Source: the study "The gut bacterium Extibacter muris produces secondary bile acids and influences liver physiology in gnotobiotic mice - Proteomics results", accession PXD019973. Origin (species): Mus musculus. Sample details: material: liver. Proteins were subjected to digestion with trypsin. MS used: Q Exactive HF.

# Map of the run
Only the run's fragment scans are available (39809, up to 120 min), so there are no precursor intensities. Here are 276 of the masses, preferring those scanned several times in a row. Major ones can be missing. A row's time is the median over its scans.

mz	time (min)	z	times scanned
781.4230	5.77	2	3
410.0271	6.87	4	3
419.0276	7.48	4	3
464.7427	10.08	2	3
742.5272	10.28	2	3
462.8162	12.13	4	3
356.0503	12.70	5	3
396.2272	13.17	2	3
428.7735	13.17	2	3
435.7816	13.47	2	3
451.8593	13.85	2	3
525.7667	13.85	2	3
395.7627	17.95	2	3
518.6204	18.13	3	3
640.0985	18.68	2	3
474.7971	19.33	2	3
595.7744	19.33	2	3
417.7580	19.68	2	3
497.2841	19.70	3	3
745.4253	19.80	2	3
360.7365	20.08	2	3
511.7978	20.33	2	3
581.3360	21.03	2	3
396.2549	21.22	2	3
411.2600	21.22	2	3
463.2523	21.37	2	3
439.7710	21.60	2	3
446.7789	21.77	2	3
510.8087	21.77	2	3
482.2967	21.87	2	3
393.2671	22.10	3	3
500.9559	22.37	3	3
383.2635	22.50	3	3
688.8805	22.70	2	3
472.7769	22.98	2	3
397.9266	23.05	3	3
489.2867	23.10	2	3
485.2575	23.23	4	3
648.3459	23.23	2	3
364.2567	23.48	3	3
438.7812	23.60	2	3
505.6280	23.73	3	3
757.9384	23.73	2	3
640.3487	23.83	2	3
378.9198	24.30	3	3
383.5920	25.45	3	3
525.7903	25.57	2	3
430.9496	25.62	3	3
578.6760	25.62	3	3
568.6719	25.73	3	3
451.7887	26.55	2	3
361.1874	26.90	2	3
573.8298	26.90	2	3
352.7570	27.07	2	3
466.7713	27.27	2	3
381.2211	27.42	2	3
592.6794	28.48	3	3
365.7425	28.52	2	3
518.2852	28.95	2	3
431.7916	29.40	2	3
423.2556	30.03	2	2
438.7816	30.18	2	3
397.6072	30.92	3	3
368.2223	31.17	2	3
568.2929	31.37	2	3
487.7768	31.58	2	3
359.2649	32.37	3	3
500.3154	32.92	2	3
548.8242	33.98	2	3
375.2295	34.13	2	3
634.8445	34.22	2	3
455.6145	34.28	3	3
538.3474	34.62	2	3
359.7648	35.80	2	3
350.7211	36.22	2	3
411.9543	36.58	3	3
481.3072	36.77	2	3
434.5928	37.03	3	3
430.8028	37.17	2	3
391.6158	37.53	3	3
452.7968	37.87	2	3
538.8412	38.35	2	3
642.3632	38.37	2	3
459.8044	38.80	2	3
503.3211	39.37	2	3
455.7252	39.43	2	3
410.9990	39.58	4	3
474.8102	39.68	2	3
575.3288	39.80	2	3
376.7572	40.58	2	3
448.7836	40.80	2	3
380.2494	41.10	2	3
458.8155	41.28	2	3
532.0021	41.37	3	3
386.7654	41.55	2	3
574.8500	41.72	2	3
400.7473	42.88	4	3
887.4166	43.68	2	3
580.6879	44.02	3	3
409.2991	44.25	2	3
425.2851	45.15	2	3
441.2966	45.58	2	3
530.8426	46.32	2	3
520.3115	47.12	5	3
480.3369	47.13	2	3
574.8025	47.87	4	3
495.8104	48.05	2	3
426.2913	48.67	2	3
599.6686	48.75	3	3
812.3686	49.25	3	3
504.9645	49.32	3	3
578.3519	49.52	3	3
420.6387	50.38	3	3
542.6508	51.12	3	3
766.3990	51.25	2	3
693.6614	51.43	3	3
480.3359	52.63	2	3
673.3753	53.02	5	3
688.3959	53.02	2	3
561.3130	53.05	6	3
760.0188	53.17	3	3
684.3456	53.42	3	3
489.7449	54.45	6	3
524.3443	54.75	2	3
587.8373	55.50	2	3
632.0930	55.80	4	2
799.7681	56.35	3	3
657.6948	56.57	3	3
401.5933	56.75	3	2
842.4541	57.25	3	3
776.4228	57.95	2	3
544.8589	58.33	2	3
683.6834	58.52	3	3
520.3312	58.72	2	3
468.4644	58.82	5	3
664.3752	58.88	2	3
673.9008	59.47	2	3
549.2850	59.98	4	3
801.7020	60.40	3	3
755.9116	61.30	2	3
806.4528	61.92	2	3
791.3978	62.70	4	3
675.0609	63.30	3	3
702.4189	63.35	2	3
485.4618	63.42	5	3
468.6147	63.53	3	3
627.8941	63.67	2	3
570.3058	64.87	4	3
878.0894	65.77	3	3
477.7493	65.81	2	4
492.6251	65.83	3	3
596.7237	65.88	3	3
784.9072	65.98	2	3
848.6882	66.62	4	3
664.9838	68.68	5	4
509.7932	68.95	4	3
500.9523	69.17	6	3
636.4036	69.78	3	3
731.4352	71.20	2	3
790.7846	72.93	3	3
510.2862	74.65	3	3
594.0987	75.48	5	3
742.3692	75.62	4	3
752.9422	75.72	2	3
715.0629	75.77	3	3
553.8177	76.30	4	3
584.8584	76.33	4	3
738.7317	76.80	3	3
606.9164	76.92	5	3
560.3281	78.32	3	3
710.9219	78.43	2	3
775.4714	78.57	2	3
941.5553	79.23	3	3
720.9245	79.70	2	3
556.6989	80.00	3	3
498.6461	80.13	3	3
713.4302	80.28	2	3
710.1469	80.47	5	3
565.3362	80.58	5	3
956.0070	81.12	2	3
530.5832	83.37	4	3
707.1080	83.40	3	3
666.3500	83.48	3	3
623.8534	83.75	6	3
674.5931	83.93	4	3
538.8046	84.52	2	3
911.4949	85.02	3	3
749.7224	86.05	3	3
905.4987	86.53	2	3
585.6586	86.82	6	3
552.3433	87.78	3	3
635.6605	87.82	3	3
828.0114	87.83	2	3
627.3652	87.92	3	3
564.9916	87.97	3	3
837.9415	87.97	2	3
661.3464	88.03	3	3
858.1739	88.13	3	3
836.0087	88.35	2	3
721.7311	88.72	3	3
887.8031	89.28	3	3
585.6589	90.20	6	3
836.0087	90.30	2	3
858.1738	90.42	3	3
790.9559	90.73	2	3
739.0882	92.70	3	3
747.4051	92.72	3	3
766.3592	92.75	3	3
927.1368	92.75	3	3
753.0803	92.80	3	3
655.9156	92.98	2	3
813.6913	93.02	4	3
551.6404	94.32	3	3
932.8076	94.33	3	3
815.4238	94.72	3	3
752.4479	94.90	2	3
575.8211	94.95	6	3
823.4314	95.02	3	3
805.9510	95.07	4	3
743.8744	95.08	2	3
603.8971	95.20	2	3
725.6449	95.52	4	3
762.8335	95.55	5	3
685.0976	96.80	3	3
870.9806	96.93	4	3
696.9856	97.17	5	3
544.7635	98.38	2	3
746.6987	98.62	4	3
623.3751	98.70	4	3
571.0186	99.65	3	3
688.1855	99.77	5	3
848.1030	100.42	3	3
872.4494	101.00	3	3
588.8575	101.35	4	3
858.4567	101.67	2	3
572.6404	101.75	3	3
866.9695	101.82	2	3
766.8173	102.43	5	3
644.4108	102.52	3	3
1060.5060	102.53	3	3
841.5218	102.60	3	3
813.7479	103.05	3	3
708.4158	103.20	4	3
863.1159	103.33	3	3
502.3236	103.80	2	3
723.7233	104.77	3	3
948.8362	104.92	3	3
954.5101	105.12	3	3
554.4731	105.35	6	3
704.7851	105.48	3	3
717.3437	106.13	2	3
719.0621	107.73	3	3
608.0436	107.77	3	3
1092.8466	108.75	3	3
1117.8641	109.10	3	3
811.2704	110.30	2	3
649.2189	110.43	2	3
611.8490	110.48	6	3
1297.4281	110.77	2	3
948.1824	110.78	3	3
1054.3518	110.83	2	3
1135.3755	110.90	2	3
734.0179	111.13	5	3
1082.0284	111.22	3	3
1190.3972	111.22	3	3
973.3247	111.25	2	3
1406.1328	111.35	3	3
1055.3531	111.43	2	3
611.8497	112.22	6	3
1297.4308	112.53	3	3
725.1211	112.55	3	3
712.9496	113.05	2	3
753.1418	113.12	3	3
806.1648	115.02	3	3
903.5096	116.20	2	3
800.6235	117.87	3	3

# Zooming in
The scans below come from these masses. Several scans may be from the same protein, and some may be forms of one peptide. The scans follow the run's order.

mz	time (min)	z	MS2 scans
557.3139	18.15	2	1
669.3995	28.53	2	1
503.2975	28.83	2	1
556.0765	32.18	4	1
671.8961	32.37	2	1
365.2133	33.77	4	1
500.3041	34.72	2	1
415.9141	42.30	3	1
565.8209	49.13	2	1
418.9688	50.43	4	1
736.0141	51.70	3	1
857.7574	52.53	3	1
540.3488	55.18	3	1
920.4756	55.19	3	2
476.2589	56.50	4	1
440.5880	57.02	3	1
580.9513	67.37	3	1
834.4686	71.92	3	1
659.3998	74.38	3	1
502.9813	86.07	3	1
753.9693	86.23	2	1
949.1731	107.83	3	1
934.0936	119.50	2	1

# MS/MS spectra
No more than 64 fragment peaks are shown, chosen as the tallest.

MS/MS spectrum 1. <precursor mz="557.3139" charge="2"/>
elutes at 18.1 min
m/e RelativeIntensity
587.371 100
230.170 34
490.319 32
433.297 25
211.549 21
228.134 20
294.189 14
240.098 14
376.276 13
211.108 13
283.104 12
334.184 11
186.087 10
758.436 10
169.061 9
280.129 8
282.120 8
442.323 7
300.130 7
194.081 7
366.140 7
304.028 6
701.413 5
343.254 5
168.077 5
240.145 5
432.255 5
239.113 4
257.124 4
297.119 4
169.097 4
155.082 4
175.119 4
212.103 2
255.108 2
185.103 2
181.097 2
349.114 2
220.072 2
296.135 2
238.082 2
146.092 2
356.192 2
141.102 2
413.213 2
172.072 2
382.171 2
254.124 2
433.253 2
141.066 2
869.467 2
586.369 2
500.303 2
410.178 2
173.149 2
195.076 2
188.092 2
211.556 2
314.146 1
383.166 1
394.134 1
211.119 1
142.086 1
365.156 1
Proposed peptide: VQQGNPGGK[TMT6plex]
Confidence: firm
Also possible: none in contention
From: Lipoma-preferred partner homolog (Lpp, Q8BFW7)
Annotation: y(1) (376.276); y(2) (433.297); y(3) (490.319); y(4) (587.371); y(4)(2+) (294.189); y(5) (701.413); y(6) (758.436); b(2) (228.134); b(3) (356.192); b(4) (413.213); y(7)-NH3 (869.467); b(2)-NH3 (211.108); PG internal (155.082); GN internal (172.072); QG internal (186.087); NP internal (212.103); QQ internal (257.124); QGN internal (300.130); QQG internal (314.146); whole tag (230.170)

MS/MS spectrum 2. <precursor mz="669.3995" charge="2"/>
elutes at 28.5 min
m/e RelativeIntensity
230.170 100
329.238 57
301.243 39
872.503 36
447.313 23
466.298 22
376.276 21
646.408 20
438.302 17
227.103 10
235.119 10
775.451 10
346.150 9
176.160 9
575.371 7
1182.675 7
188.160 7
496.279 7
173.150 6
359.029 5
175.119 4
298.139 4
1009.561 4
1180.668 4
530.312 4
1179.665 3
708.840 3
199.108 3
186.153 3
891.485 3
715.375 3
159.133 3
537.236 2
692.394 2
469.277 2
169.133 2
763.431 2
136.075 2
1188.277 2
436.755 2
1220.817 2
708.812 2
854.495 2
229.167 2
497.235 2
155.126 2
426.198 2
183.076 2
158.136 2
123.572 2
Proposed peptide: [TMT6plex]-VHPEAQAK[TMT6plex]
Confidence: firm
Also possible: none in contention
From: Proteasome activator complex subunit 1 (Psme1, P97371)
Annotation: y(1) (376.276); y(2) (447.313); y(3) (575.371); y(4) (646.408); y(5) (775.451); y(6) (872.503); y(6)(2+) (436.755); y(7) (1009.561); b(1) (329.238); b(2) (466.298); b(4) (692.394); b(5) (763.431); b(6) (891.485); y(6)-H2O (854.495); y(7)-H2O(2+) (496.279); a(1) (301.243); a(2) (438.302); PE-CO internal (199.108); PE internal (227.103); HP internal (235.119); PEA internal (298.139); PEAQ internal (426.198); PEAQA internal (497.235); whole tag (230.170)

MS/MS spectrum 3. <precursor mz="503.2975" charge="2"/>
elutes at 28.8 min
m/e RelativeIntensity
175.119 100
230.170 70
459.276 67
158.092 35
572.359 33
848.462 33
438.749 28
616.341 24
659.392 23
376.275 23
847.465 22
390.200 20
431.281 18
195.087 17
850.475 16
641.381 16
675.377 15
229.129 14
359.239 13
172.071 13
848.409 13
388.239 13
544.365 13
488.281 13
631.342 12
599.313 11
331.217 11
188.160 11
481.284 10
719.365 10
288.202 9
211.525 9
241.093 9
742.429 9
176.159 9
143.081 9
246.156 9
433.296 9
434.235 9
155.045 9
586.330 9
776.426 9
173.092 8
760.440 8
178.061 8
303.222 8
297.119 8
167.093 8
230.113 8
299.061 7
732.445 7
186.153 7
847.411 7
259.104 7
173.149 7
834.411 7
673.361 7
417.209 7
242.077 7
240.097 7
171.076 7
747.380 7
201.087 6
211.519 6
Proposed peptide: [TMT6plex]-TGAISTAR
Confidence: firm
Also possible: none in contention
From: Sulfite oxidase, mitochondrial (Suox, Q8R086)
Annotation: y(1) (175.119); y(2) (246.156); y(4) (434.235); y(7) (675.377); b(1) (331.217); b(2) (388.239); b(3) (459.276); b(4) (572.359); b(5) (659.392); b(6) (760.440); y(1)-NH3 (158.092); y(2)-NH3 (229.129); y(4)-NH3 (417.209); b(5)-H2O (641.381); b(6)-H2O (742.429); a(1) (303.222); a(3) (431.281); a(4) (544.365); a(6) (732.445); TA internal (173.092); whole tag (230.170)

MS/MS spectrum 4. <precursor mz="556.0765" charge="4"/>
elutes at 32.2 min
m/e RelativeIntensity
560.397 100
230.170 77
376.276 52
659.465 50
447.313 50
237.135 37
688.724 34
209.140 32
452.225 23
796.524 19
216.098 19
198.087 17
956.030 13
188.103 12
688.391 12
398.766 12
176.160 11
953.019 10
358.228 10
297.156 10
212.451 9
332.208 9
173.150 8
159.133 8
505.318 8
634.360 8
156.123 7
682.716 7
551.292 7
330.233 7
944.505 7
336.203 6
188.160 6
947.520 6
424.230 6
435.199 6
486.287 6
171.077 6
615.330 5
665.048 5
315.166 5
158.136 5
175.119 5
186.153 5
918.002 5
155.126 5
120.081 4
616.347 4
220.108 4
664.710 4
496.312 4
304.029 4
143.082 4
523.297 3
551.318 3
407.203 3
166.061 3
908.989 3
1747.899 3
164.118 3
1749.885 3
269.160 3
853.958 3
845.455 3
Proposed peptide: [TMT6plex]-QQEK[TMT6plex]EEK[TMT6plex]EEK[TMT6plex]
Confidence: good
Also possible: none in contention
From: Proteasome activator complex subunit 1 (Psme1, P97371)
Annotation: y(1) (376.276); y(2) (505.318); y(3) (634.360); y(4)(2+) (496.312); b(1) (358.228); b(2) (486.287); b(3) (615.330); b(5)(2+) (551.318); y(3)-H2O (616.347); a(1) (330.233); whole tag (230.170)

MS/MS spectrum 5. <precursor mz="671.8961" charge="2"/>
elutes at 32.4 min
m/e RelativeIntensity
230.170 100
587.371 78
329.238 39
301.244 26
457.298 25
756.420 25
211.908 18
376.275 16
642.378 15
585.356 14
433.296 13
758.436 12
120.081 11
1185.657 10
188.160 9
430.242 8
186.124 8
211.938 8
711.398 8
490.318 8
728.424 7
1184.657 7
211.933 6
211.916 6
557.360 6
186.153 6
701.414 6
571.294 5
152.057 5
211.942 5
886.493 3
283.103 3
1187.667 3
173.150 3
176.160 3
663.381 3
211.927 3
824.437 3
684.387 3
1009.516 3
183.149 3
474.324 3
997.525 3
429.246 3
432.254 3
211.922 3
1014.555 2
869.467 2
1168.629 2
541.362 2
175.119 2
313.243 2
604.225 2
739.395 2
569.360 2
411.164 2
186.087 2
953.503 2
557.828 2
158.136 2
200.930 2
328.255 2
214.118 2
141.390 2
Against scan 1, this peptide measures about 229.16 Da heavier. Recurring here: scan 1's y(1), y(2), y(3), y(4), y(5) and y(6). Shifted by that mass: that scan's b(2) to 457.298, b(3) to 585.356, b(4) to 642.378.
Proposed peptide: [TMT6plex]-VQQGNPGGK[TMT6plex]
Confidence: firm
Also possible: none in contention
From: Lipoma-preferred partner homolog (Lpp, Q8BFW7)
Annotation: y(1) (376.275); y(2) (433.296); y(3) (490.318); y(4) (587.371); y(5) (701.414); y(6) (758.436); y(7) (886.493); y(8) (1014.555); b(1) (329.238); b(2) (457.298); b(3) (585.356); b(4) (642.378); b(5) (756.420); y(4)-H2O (569.360); y(5)-NH3 (684.387); y(7)-NH3 (869.467); y(8)-NH3 (997.525); b(5)-NH3 (739.395); a(1) (301.244); a(3) (557.360); a(5) (728.424); prec-NH3(2+) (663.381); QG internal (186.087); whole tag (230.170)

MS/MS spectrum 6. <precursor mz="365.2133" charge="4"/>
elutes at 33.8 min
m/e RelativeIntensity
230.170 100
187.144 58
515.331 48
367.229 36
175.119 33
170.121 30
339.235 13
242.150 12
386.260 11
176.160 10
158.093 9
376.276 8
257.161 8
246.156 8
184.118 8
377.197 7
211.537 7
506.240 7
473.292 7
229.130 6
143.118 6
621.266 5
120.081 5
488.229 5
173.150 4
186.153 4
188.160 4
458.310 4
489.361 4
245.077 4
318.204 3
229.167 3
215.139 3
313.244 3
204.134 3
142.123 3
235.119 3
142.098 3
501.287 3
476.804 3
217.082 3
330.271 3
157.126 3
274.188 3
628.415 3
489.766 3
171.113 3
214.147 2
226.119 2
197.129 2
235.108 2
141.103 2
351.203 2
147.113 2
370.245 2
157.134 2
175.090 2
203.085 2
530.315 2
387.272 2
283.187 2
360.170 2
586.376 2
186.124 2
Proposed peptide: [TMT6plex]-HLK[TMT6plex]DEMAR
Confidence: firm
Also possible: none in contention
From: Desmin (Des, P31001)
Annotation: y(1) (175.119); y(2) (246.156); y(3) (377.197); y(4) (506.240); y(5) (621.266); y(6)(2+) (489.766); b(1) (367.229); b(1)(2+) (184.118); b(4)(2+) (476.804); b(4)(3+) (318.204); y(1)-NH3 (158.093); y(2)-NH3 (229.130); y(3)-NH3 (360.170); y(4)-H2O (488.229); a(1) (339.235); LK[TMT6plex]D internal (586.376); whole tag (230.170)

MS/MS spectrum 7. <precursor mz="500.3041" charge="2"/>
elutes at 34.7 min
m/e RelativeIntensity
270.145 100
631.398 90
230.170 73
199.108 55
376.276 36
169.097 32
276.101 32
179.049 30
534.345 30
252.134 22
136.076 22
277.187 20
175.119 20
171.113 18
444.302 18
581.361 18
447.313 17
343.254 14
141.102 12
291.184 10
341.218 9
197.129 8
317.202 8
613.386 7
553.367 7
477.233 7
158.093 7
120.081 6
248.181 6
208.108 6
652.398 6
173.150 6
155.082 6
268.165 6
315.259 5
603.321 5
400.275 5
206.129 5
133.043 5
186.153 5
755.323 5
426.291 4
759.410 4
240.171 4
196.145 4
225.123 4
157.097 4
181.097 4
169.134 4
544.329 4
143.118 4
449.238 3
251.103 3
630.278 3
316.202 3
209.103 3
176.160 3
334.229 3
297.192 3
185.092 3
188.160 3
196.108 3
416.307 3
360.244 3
Proposed peptide: TPAVPSAK[TMT6plex]
Confidence: firm
Also possible: none in contention
From: Alpha-methylacyl-CoA racemase (Amacr, O09174)
Annotation: y(1) (376.276); y(2) (447.313); y(3) (534.345); y(4) (631.398); y(4)(2+) (316.202); b(2) (199.108); b(3) (270.145); y(4)-H2O (613.386); b(2)-H2O (181.097); b(3)-H2O (252.134); a(2) (171.113); PA-CO internal (141.102); PS-CO internal (157.097); PA internal (169.097); VP-CO internal (169.134); PS internal (185.092); VP internal (197.129); PAV internal (268.165); whole tag (230.170)

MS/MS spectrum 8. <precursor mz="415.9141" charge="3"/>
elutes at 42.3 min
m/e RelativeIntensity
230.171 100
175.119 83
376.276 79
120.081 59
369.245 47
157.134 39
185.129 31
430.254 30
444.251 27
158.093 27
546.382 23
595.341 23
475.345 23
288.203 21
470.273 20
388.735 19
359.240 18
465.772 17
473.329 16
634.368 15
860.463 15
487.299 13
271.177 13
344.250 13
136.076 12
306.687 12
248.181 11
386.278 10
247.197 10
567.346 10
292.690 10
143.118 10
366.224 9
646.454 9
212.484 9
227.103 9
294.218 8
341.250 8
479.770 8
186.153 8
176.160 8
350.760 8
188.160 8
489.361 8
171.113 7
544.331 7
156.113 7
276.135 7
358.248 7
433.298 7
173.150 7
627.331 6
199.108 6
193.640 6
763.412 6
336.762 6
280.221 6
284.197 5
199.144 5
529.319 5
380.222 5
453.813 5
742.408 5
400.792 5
Proposed peptide: [TMT6plex]-RPEFQALR
Confidence: firm
Also possible: none in contention
From: Aminoacylase-1 (Acy1, Q99JW2)
Annotation: y(1) (175.119); y(2) (288.203); y(3) (359.240); y(4) (487.299); y(5) (634.368); y(6) (763.412); y(7) (860.463); b(1)(2+) (193.640); b(3)(2+) (306.687); b(4)(2+) (380.222); b(5)(2+) (444.251); b(6)(2+) (479.770); y(1)-NH3 (158.093); y(2)-NH3 (271.177); y(4)-NH3 (470.273); b(3)-NH3 (595.341); b(4)-NH3 (742.408); Imm-F (120.081); whole tag (230.171)

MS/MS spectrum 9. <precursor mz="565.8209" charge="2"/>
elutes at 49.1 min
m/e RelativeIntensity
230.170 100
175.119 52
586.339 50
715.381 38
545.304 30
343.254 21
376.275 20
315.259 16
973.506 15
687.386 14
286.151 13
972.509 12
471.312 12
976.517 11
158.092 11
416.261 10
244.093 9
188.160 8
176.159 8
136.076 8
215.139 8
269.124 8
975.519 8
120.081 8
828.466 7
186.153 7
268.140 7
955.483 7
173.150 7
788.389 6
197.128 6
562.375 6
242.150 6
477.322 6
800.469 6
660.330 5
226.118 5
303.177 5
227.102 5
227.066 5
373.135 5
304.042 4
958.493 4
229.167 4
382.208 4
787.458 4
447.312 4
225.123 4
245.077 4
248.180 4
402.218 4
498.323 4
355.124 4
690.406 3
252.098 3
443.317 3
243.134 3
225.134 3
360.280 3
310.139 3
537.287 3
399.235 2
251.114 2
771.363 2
Proposed peptide: [TMT6plex]-LQDELQR
Confidence: firm
Also possible: none in contention
From: Cingulin (Cgn, P59242)
Annotation: y(1) (175.119); y(2) (303.177); y(3) (416.261); y(4) (545.304); y(5) (660.330); y(6) (788.389); b(1) (343.254); b(2) (471.312); b(3) (586.339); b(4) (715.381); b(5) (828.466); y(1)-NH3 (158.092); y(2)-NH3 (286.151); y(3)-NH3 (399.235); y(6)-NH3 (771.363); a(1) (315.259); a(2) (443.317); a(4) (687.386); a(5) (800.469); EL-CO internal (215.139); EL-H2O internal (225.123); DE-H2O internal (227.066); LQ internal (242.150); EL internal (243.134); QD internal (244.093); DE internal (245.077); QDE-H2O internal (355.124); QDE internal (373.135); whole tag (230.170)

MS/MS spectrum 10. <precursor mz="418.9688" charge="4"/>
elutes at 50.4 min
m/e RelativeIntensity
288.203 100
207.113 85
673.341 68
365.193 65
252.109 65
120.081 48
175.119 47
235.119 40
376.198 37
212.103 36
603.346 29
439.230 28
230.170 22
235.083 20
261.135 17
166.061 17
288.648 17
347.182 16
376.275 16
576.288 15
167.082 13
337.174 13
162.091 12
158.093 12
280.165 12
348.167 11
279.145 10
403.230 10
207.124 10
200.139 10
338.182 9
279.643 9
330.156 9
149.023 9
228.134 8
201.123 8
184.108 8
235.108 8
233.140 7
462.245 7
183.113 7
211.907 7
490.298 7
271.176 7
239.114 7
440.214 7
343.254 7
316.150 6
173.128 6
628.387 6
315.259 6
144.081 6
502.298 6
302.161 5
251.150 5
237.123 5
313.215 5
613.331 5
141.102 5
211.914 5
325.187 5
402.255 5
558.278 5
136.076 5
Proposed peptide: NHLPVPNLDPHTYR
Confidence: firm
Also possible: none in contention
From: Sulfite oxidase, mitochondrial (Suox, Q8R086)
Annotation: y(1) (175.119); y(2) (338.182); y(3) (439.230); y(4) (576.288); y(4)(2+) (288.648); y(5) (673.341); y(5)(2+) (337.174); b(2) (252.109); b(3) (365.193); b(4) (462.245); y(1)-NH3 (158.093); y(4)-H2O (558.278); y(4)-H2O(2+) (279.643); b(2)-NH3 (235.083); b(3)-H2O (347.182); b(3)-NH3 (348.167); PNL internal (325.187); PNLD internal (440.214); Imm-Y (136.076)

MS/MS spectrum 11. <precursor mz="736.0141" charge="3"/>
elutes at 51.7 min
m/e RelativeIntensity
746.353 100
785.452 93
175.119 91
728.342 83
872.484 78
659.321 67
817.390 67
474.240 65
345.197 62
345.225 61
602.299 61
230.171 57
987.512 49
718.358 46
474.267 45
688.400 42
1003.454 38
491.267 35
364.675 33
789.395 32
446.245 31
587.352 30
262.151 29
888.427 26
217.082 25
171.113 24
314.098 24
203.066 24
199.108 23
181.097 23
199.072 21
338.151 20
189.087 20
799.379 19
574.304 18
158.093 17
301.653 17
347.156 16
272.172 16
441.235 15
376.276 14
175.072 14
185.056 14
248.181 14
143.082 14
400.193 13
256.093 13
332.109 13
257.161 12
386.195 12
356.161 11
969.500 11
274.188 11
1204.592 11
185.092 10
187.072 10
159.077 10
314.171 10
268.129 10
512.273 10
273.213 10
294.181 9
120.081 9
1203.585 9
Proposed peptide: [TMT6plex]-DEQGSAADSEDSPTIEAVR
Confidence: firm
Also possible: none in contention
From: Delta-aminolevulinic acid dehydratase (Alad, P10518)
Annotation: y(1) (175.119); y(2) (274.188); y(3) (345.225); y(4) (474.267); y(5) (587.352); y(5)(2+) (294.181); y(6) (688.400); y(7) (785.452); y(8) (872.484); y(9) (987.512); y(11) (1203.585); b(1) (345.197); b(2) (474.240); b(3) (602.299); b(4) (659.321); b(5) (746.353); b(6) (817.390); b(7) (888.427); b(8) (1003.454); y(1)-NH3 (158.093); y(2)-NH3 (257.161); y(9)-H2O (969.500); b(5)-H2O (728.342); b(6)-H2O (799.379); a(2) (446.245); a(3) (574.304); a(5) (718.358); a(6) (789.395); AA internal (143.082); SA internal (159.077); AV internal (171.113); DS-CO internal (175.072); PT-H2O internal (181.097); DS-H2O internal (185.056); SP internal (185.092); AD internal (187.072); SE-CO internal (189.087); SE-H2O internal (199.072); PT internal (199.108); DS internal (203.066); SE internal (217.082); DSE-H2O internal (314.098); IEA internal (314.171); DSE internal (332.109); PTIE internal (441.235); PTIEA internal (512.273); whole tag (230.171); y(11) M+1 (1204.592)

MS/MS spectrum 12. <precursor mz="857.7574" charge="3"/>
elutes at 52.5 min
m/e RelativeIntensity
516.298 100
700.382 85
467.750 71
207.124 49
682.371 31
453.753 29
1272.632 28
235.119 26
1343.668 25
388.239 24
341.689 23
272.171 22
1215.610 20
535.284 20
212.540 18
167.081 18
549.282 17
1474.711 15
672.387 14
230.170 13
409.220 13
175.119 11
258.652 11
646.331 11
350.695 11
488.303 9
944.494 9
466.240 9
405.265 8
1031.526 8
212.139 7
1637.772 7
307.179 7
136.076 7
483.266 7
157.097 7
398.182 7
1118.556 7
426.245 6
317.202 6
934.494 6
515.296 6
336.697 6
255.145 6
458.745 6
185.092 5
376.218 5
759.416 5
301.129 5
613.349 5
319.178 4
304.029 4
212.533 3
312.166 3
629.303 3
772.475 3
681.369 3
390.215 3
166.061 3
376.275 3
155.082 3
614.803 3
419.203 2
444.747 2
Proposed peptide: [TMT6plex]-SAQPSPHYMAGPSSGQIYGPGPR
Confidence: firm
Also possible: none in contention
From: Lipoma-preferred partner homolog (Lpp, Q8BFW7)
Annotation: y(1) (175.119); y(2) (272.171); y(4) (426.245); y(5) (483.266); y(6) (646.331); y(7) (759.416); y(9) (944.494); y(10) (1031.526); y(11) (1118.556); y(12) (1215.610); y(13) (1272.632); y(14) (1343.668); y(15) (1474.711); y(16) (1637.772); b(1) (317.202); b(2) (388.239); b(3) (516.298); b(4) (613.349); b(5) (700.382); b(7) (934.494); b(7)(2+) (467.750); b(8)(2+) (549.282); b(9)(2+) (614.803); y(2)-NH3 (255.145); y(3)-NH3 (312.166); y(4)-NH3 (409.220); y(5)-NH3 (466.240); y(6)-NH3 (629.303); b(5)-H2O (682.371); b(7)-H2O(2+) (458.745); a(3) (488.303); a(5) (672.387); GP internal (155.082); PS-CO internal (157.097); PS-H2O internal (167.081); PS internal (185.092); PH-CO internal (207.124); PH internal (235.119); HY internal (301.129); PHY internal (398.182); PSPH internal (419.203); Imm-Y (136.076); whole tag (230.170)

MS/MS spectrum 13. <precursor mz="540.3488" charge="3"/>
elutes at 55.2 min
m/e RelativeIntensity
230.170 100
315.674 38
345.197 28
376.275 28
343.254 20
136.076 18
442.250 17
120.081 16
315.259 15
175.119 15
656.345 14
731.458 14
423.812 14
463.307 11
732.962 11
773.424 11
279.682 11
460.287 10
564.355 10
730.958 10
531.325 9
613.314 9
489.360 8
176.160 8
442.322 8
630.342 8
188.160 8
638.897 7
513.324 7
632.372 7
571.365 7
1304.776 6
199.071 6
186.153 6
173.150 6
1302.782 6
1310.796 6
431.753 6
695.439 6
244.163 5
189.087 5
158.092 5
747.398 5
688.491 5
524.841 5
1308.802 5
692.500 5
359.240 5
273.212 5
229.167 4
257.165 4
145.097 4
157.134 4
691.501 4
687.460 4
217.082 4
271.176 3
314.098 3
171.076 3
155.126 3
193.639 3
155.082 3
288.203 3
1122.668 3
Proposed peptide: [TMT6plex]-IVESDK[TMT6plex]LK[TMT6plex]
Confidence: firm
Also possible: none in contention
From: Alpha-methylacyl-CoA racemase (Amacr, O09174)
Annotation: y(1) (376.275); y(2) (489.360); y(3)(2+) (423.812); y(5)(2+) (524.841); y(7)(2+) (638.897); b(1) (343.254); b(2) (442.322); b(3) (571.365); b(5) (773.424); a(1) (315.259); whole tag (230.170)

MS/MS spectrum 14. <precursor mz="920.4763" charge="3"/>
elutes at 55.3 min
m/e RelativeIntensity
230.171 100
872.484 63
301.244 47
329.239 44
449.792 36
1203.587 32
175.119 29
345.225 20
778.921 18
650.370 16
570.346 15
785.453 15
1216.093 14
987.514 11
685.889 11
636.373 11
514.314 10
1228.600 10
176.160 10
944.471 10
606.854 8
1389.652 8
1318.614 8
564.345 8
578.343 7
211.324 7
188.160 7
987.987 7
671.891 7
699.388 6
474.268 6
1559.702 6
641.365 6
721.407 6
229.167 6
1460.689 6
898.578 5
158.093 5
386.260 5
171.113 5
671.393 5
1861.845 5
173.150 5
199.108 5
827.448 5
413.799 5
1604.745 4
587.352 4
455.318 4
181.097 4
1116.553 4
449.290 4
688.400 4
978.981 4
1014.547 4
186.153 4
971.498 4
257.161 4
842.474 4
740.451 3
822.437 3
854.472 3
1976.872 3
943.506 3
Against scan 11, the neutral mass is about 553.39 Da heavier. The peaks in common include that scan's y(3), y(4), y(5), y(6), y(7), y(8), y(9) and y(11). Moved by the same mass: scan 11's b(1) to 898.578 (b(4) here).
Proposed peptide: [TMT6plex]-VPK[TMT6plex]DEQGSAADSEDSPTIEAVR
Confidence: firm
Also possible: none in contention
From: Delta-aminolevulinic acid dehydratase (Alad, P10518)
Annotation: y(1) (175.119); y(3) (345.225); y(4) (474.268); y(5) (587.352); y(6) (688.400); y(7) (785.453); y(8) (872.484); y(9) (987.514); y(10) (1116.553); y(11) (1203.587); y(12) (1318.614); y(13) (1389.652); y(14) (1460.689); y(16) (1604.745); y(18) (1861.845); y(19) (1976.872); y(21)(2+) (1216.093); b(1) (329.239); b(4) (898.578); b(4)(2+) (449.792); b(5)(2+) (514.314); b(6)(2+) (578.343); b(7)(2+) (606.854); b(8)(2+) (650.370); b(9)(2+) (685.889); b(10)(2+) (721.407); b(11)(2+) (778.921); b(12)(2+) (822.437); b(14)(2+) (944.471); b(15)(2+) (987.987); y(1)-NH3 (158.093); y(2)-NH3 (257.161); y(8)-H2O (854.472); b(8)-H2O(2+) (641.365); b(15)-H2O(2+) (978.981); a(1) (301.244); AV internal (171.113); PT-H2O internal (181.097); PT internal (199.108); PK[TMT6plex] internal (455.318); PK[TMT6plex]D internal (570.346); PK[TMT6plex]DE internal (699.388); PK[TMT6plex]DEQ internal (827.448); whole tag (230.171)

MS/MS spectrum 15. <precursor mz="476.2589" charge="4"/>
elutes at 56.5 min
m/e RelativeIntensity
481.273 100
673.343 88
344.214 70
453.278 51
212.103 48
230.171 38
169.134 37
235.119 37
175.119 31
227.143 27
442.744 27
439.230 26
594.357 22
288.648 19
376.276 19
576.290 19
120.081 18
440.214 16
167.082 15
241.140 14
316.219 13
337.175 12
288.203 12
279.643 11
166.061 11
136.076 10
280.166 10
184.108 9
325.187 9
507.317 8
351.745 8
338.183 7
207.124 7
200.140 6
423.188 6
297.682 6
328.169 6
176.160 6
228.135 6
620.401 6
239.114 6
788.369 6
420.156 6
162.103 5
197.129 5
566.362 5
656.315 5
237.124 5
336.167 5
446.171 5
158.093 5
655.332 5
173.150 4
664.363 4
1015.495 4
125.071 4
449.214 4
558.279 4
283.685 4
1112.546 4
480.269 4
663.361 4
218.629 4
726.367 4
Against scan 10, this peptide measures about 229.16 Da heavier. The peaks in common include that scan's y(1), y(2), y(3), y(4), y(4)(2+), y(5) and y(5)(2+). Shifted by that mass: that scan's b(2) to 481.273, b(3) to 594.357.
Proposed peptide: [TMT6plex]-NHLPVPNLDPHTYR
Confidence: firm
Also possible: none in contention
From: Sulfite oxidase, mitochondrial (Suox, Q8R086)
Annotation: y(1) (175.119); y(2) (338.183); y(3) (439.230); y(4) (576.290); y(4)(2+) (288.648); y(5) (673.343); y(5)(2+) (337.175); y(6) (788.369); y(8) (1015.495); y(9) (1112.546); b(1) (344.214); b(2) (481.273); b(2)(2+) (241.140); b(3) (594.357); b(3)(2+) (297.682); y(1)-NH3 (158.093); y(4)-H2O (558.279); y(4)-H2O(2+) (279.643); y(5)-H2O (655.332); y(5)-NH3 (656.315); y(5)-H2O(2+) (328.169); a(1) (316.219); a(2) (453.278); a(3) (566.362); PV-CO internal (169.134); PN-CO internal (184.108); PV internal (197.129); NL-CO internal (200.140); PH-CO internal (207.124); PN internal (212.103); NL internal (228.135); PH internal (235.119); HT internal (239.114); PNL internal (325.187); PHT internal (336.167); PNLD internal (440.214); Imm-Y (136.076); whole tag (230.171)

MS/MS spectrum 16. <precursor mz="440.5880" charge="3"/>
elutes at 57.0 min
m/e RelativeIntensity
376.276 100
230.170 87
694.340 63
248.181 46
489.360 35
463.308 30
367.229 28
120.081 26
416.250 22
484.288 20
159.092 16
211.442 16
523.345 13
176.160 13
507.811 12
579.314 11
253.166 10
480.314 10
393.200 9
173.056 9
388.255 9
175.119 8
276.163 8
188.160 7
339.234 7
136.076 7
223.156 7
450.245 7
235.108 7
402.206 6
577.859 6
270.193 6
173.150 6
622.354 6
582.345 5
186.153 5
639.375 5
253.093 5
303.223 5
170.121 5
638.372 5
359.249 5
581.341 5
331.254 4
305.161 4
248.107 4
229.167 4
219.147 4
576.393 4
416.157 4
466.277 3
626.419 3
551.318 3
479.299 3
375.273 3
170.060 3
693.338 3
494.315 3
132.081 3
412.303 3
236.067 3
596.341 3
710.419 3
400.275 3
Proposed peptide: ASRSAAESALK[TMT6plex]
Confidence: tentative
Also possible: none in contention
From: Cingulin (Cgn, P59242), if the peptide is right
Annotation: y(1) (376.276); y(2) (489.360); y(9)(2+) (581.341); b(4) (402.206); y(1)-NH3 (359.249); whole tag (230.170)

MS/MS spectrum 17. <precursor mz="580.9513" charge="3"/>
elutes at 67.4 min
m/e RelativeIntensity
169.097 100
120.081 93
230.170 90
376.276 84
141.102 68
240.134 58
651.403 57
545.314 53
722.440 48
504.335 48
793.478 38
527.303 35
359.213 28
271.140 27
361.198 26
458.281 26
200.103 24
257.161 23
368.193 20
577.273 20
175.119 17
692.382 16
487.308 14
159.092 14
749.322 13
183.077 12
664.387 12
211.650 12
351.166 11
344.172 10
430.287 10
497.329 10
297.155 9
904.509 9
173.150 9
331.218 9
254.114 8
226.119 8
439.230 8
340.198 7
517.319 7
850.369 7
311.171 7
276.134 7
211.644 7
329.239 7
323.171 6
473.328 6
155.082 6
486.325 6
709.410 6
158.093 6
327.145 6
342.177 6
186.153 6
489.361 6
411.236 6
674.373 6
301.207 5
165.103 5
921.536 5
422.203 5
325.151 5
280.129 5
Proposed peptide: [TMT6plex]-EVSFQATGDSEWR
Confidence: firm
Also possible: none in contention
From: Complement component 1 Q subcomponent-binding protein, mitochondrial (C1qbp, O35658)
Annotation: y(1) (175.119); y(2) (361.198); y(4) (577.273); y(6) (749.322); y(7) (850.369); b(1) (359.213); b(2) (458.281); b(3) (545.314); b(4) (692.382); y(1)-NH3 (158.093); y(2)-NH3 (344.172); b(3)-H2O (527.303); b(4)-H2O (674.373); a(1) (331.218); a(2) (430.287); a(3) (517.319); a(4) (664.387); Imm-F (120.081); Imm-W (159.092); whole tag (230.170)

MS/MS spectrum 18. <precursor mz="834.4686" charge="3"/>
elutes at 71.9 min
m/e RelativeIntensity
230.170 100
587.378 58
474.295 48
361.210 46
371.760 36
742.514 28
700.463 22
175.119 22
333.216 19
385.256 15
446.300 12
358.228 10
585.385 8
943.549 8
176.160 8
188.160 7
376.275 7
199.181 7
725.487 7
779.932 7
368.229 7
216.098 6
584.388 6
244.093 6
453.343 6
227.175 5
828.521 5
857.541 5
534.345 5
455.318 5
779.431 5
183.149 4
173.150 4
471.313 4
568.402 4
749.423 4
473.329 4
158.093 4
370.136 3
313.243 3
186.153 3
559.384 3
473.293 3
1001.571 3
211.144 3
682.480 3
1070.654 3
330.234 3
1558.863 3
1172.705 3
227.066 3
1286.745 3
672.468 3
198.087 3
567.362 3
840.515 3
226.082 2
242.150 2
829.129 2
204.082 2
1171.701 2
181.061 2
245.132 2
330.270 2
Proposed peptide: [TMT6plex]-MILIQDGSQNTNVDK[TMT6plex]PLR via the M+1 peak
Confidence: fair
Also possible: [TMT6plex]-MILIQDGSQN[Deamidated]TNVDK[TMT6plex]PLR - speculative
Deamidation and a 13C precursor both add about 1 Da.
From: Far upstream element-binding protein 2 (Khsrp, Q3U0V1)
Annotation for the first candidate: y(1) (175.119); y(3) (385.256); y(4) (742.514); y(4)(2+) (371.760); y(5) (857.541); y(7) (1070.654); y(8) (1171.701); y(12)(2+) (779.431); b(1) (361.210); b(2) (474.295); b(3) (587.378); b(4) (700.463); b(5) (828.521); b(6) (943.549); y(1)-NH3 (158.093); y(3)-NH3 (368.229); y(4)-NH3 (725.487); y(5)-NH3 (840.515); a(1) (333.216); a(2) (446.300); a(3) (559.384); a(4) (672.468); PL-CO internal (183.149); SQ-H2O internal (198.087); IL-CO internal (199.181); PL internal (211.144); SQ internal (216.098); IL internal (227.175); IQ internal (242.150); QD internal (244.093); K[TMT6plex]P internal (455.318); DK[TMT6plex] internal (473.293); K[TMT6plex]PL internal (568.402); whole tag (230.170); y(12)(2+) M+1 (779.932); y(8) M+1 (1172.705)

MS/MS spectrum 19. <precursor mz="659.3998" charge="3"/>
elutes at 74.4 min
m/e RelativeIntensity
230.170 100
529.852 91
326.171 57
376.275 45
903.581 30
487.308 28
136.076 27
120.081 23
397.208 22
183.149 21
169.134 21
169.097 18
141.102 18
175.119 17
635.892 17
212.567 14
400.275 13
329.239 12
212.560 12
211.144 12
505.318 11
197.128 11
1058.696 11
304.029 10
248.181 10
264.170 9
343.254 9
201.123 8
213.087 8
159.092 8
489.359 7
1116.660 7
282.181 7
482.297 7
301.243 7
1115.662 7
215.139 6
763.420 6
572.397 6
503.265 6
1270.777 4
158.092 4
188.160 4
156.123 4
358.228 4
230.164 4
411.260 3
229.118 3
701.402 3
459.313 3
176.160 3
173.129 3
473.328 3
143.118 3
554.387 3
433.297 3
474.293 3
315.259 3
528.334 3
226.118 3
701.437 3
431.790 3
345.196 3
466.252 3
Proposed peptide: APLDIPVPDPVK[TMT6plex]EK[TMT6plex]
Confidence: firm
Also possible: none in contention
From: Proteasome activator complex subunit 1 (Psme1, P97371)
Annotation: y(1) (376.275); y(2) (505.318); y(3)(2+) (431.790); y(5) (1058.696); y(5)(2+) (529.852); y(7) (1270.777); y(7)(2+) (635.892); b(2) (169.097); b(3) (282.181); b(4) (397.208); y(2)-H2O (487.308); b(3)-H2O (264.170); a(2) (141.102); PLD internal (326.171); PVK[TMT6plex] internal (554.387); whole tag (230.170)

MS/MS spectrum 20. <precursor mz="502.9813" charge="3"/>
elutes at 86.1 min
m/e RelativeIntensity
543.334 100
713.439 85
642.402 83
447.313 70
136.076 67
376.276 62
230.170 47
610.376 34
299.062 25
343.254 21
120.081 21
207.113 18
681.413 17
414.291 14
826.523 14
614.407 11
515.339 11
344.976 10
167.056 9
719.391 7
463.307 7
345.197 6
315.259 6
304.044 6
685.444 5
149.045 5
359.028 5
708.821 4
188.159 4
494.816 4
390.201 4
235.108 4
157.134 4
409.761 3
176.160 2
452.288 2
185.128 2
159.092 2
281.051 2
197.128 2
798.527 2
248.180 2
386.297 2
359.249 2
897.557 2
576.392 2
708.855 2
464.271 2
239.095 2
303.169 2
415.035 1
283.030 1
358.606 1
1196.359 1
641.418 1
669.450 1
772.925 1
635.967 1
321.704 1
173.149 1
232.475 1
Proposed peptide: [TMT6plex]-LAEVALAYAK[TMT6plex]
Confidence: firm
Also possible: none in contention
From: Delta-aminolevulinic acid dehydratase (Alad, P10518)
Annotation: y(1) (376.276); y(2) (447.313); y(3) (610.376); y(4) (681.413); b(1) (343.254); b(2) (414.291); b(3) (543.334); b(4) (642.402); b(5) (713.439); b(6) (826.523); b(7) (897.557); y(1)-NH3 (359.249); a(1) (315.259); a(2) (386.297); a(3) (515.339); a(4) (614.407); a(5) (685.444); a(6) (798.527); AL-CO internal (157.134); AL internal (185.128); AY-CO internal (207.113); AY internal (235.108); Imm-Y (136.076); whole tag (230.170)

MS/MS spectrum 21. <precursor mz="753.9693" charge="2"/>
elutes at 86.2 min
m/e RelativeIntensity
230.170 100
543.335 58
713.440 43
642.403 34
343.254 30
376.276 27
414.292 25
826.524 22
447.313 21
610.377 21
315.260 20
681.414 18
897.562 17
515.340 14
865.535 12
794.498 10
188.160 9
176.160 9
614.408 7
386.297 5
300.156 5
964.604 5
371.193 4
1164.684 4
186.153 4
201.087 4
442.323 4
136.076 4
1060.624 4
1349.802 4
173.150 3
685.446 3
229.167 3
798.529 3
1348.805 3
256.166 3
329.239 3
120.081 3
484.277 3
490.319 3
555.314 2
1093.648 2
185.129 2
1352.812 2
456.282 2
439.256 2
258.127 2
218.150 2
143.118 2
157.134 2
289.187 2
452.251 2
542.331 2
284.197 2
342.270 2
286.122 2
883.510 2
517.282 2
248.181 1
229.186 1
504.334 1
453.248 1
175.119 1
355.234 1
Same neutral mass as scan 20, in a different charge state and at about the same time. Shared peaks include that scan's b(4), b(5), b(6), b(7), y(1), y(2), y(3) and y(4).
Proposed peptide: [TMT6plex]-LAEVALAYAK[TMT6plex]
Confidence: firm
Also possible: none in contention
From: Delta-aminolevulinic acid dehydratase (Alad, P10518)
Annotation: y(1) (376.276); y(2) (447.313); y(3) (610.377); y(4) (681.414); y(5) (794.498); y(6) (865.535); y(7) (964.604); y(8) (1093.648); y(9) (1164.684); b(1) (343.254); b(2) (414.292); b(3) (543.335); b(4) (642.403); b(5) (713.440); b(6) (826.524); b(7) (897.562); b(8) (1060.624); a(1) (315.260); a(2) (386.297); a(3) (515.340); a(4) (614.408); a(5) (685.446); a(6) (798.529); AL-CO internal (157.134); AL internal (185.129); AE internal (201.087); ALA internal (256.166); VAL internal (284.197); AEV internal (300.156); VALA internal (355.234); AEVA internal (371.193); Imm-Y (136.076); whole tag (230.170)

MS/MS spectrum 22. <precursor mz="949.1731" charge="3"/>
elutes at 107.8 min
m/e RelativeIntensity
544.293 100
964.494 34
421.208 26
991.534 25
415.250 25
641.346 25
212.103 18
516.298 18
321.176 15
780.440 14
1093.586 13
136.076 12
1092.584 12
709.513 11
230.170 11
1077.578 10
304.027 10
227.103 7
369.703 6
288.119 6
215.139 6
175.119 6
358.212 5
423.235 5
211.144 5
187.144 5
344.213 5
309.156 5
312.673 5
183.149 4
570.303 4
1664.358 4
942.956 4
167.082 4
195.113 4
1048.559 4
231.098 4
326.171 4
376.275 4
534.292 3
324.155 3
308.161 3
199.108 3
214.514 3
Proposed peptide: [TMT6plex]-NAEPPPELLTEGYITPNPIFFTR
Confidence: firm
Also possible: none in contention
From: Sulfite oxidase, mitochondrial (Suox, Q8R086)
Annotation: y(1) (175.119); y(3) (423.235); y(4) (570.303); y(6) (780.440); y(8) (991.534); y(9) (1092.584); b(1) (344.213); b(2) (415.250); b(3) (544.293); b(4) (641.346); b(7) (964.494); b(8) (1077.578); a(3) (516.298); PI-CO internal (183.149); LT-CO internal (187.144); PP internal (195.113); TP internal (199.108); PI internal (211.144); PN internal (212.103); LT internal (215.139); EP internal (227.103); TE internal (231.098); TEG internal (288.119); PNP internal (309.156); EPP internal (324.155); PIF internal (358.212); EPPP internal (421.208); PPPEL internal (534.292); Imm-Y (136.076); whole tag (230.170); y(9) M+1 (1093.586)

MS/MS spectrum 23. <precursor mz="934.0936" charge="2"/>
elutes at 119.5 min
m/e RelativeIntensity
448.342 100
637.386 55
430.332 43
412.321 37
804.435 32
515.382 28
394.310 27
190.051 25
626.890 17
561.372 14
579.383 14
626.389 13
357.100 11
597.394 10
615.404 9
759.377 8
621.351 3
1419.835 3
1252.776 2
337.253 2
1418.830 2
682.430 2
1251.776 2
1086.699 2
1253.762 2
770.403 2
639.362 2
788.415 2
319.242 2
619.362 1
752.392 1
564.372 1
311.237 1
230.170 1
Proposed peptide: no reliable match

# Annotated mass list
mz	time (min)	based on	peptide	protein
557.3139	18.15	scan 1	VQQGNPGGK[TMT6plex]	Lpp
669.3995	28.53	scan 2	[TMT6plex]-VHPEAQAK[TMT6plex]	Psme1
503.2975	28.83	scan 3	[TMT6plex]-TGAISTAR	Suox
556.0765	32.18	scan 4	[TMT6plex]-QQEK[TMT6plex]EEK[TMT6plex]EEK[TMT6plex]	Psme1
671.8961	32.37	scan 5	[TMT6plex]-VQQGNPGGK[TMT6plex]	Lpp
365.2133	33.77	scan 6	[TMT6plex]-HLK[TMT6plex]DEMAR	Des
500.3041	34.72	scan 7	TPAVPSAK[TMT6plex]	Amacr
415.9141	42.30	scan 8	[TMT6plex]-RPEFQALR	Acy1
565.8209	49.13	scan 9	[TMT6plex]-LQDELQR	Cgn
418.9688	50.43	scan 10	NHLPVPNLDPHTYR	Suox
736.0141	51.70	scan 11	[TMT6plex]-DEQGSAADSEDSPTIEAVR	Alad
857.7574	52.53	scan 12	[TMT6plex]-SAQPSPHYMAGPSSGQIYGPGPR	Lpp
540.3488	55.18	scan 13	[TMT6plex]-IVESDK[TMT6plex]LK[TMT6plex]	Amacr
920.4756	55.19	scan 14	[TMT6plex]-VPK[TMT6plex]DEQGSAADSEDSPTIEAVR	Alad
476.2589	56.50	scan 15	[TMT6plex]-NHLPVPNLDPHTYR	Suox
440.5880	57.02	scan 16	ASRSAAESALK[TMT6plex] (uncertain)	Cgn, if the peptide is right
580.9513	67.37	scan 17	[TMT6plex]-EVSFQATGDSEWR	C1qbp
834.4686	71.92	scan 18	[TMT6plex]-MILIQDGSQNTNVDK[TMT6plex]PLR via the M+1 peak (uncertain)	Khsrp
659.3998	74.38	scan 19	APLDIPVPDPVK[TMT6plex]EK[TMT6plex]	Psme1
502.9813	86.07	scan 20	[TMT6plex]-LAEVALAYAK[TMT6plex]	Alad
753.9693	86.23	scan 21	[TMT6plex]-LAEVALAYAK[TMT6plex]	Alad
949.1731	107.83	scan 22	[TMT6plex]-NAEPPPELLTEGYITPNPIFFTR	Suox
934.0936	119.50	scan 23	no label	-

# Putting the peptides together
- Scans 1, 5 and 12: 2 peptides of Lipoma-preferred partner homolog (Lpp, Q8BFW7). These scans cover residues 101-109 and 228-250 of its 613 residues.
- Scans 2, 4 and 19: 3 peptides of Proteasome activator complex subunit 1 (Psme1, P97371). These scans cover residues 6-13, 59-72 and 80-89 of its 249 residues.
- Scans 3, 10, 15 and 22: 3 peptides of Sulfite oxidase, mitochondrial (Suox, Q8R086). These scans cover residues 196-232 and 286-293 of its 546 residues.
- Scans 7 and 13: 2 peptides of Alpha-methylacyl-CoA racemase (Amacr, O09174). These scans cover residues 333-340 and 371-378 of its 381 residues.
- Scans 11, 14, 20 and 21: 3 peptides of Delta-aminolevulinic acid dehydratase (Alad, P10518). These scans cover residues 85-106 and 150-159 of its 330 residues.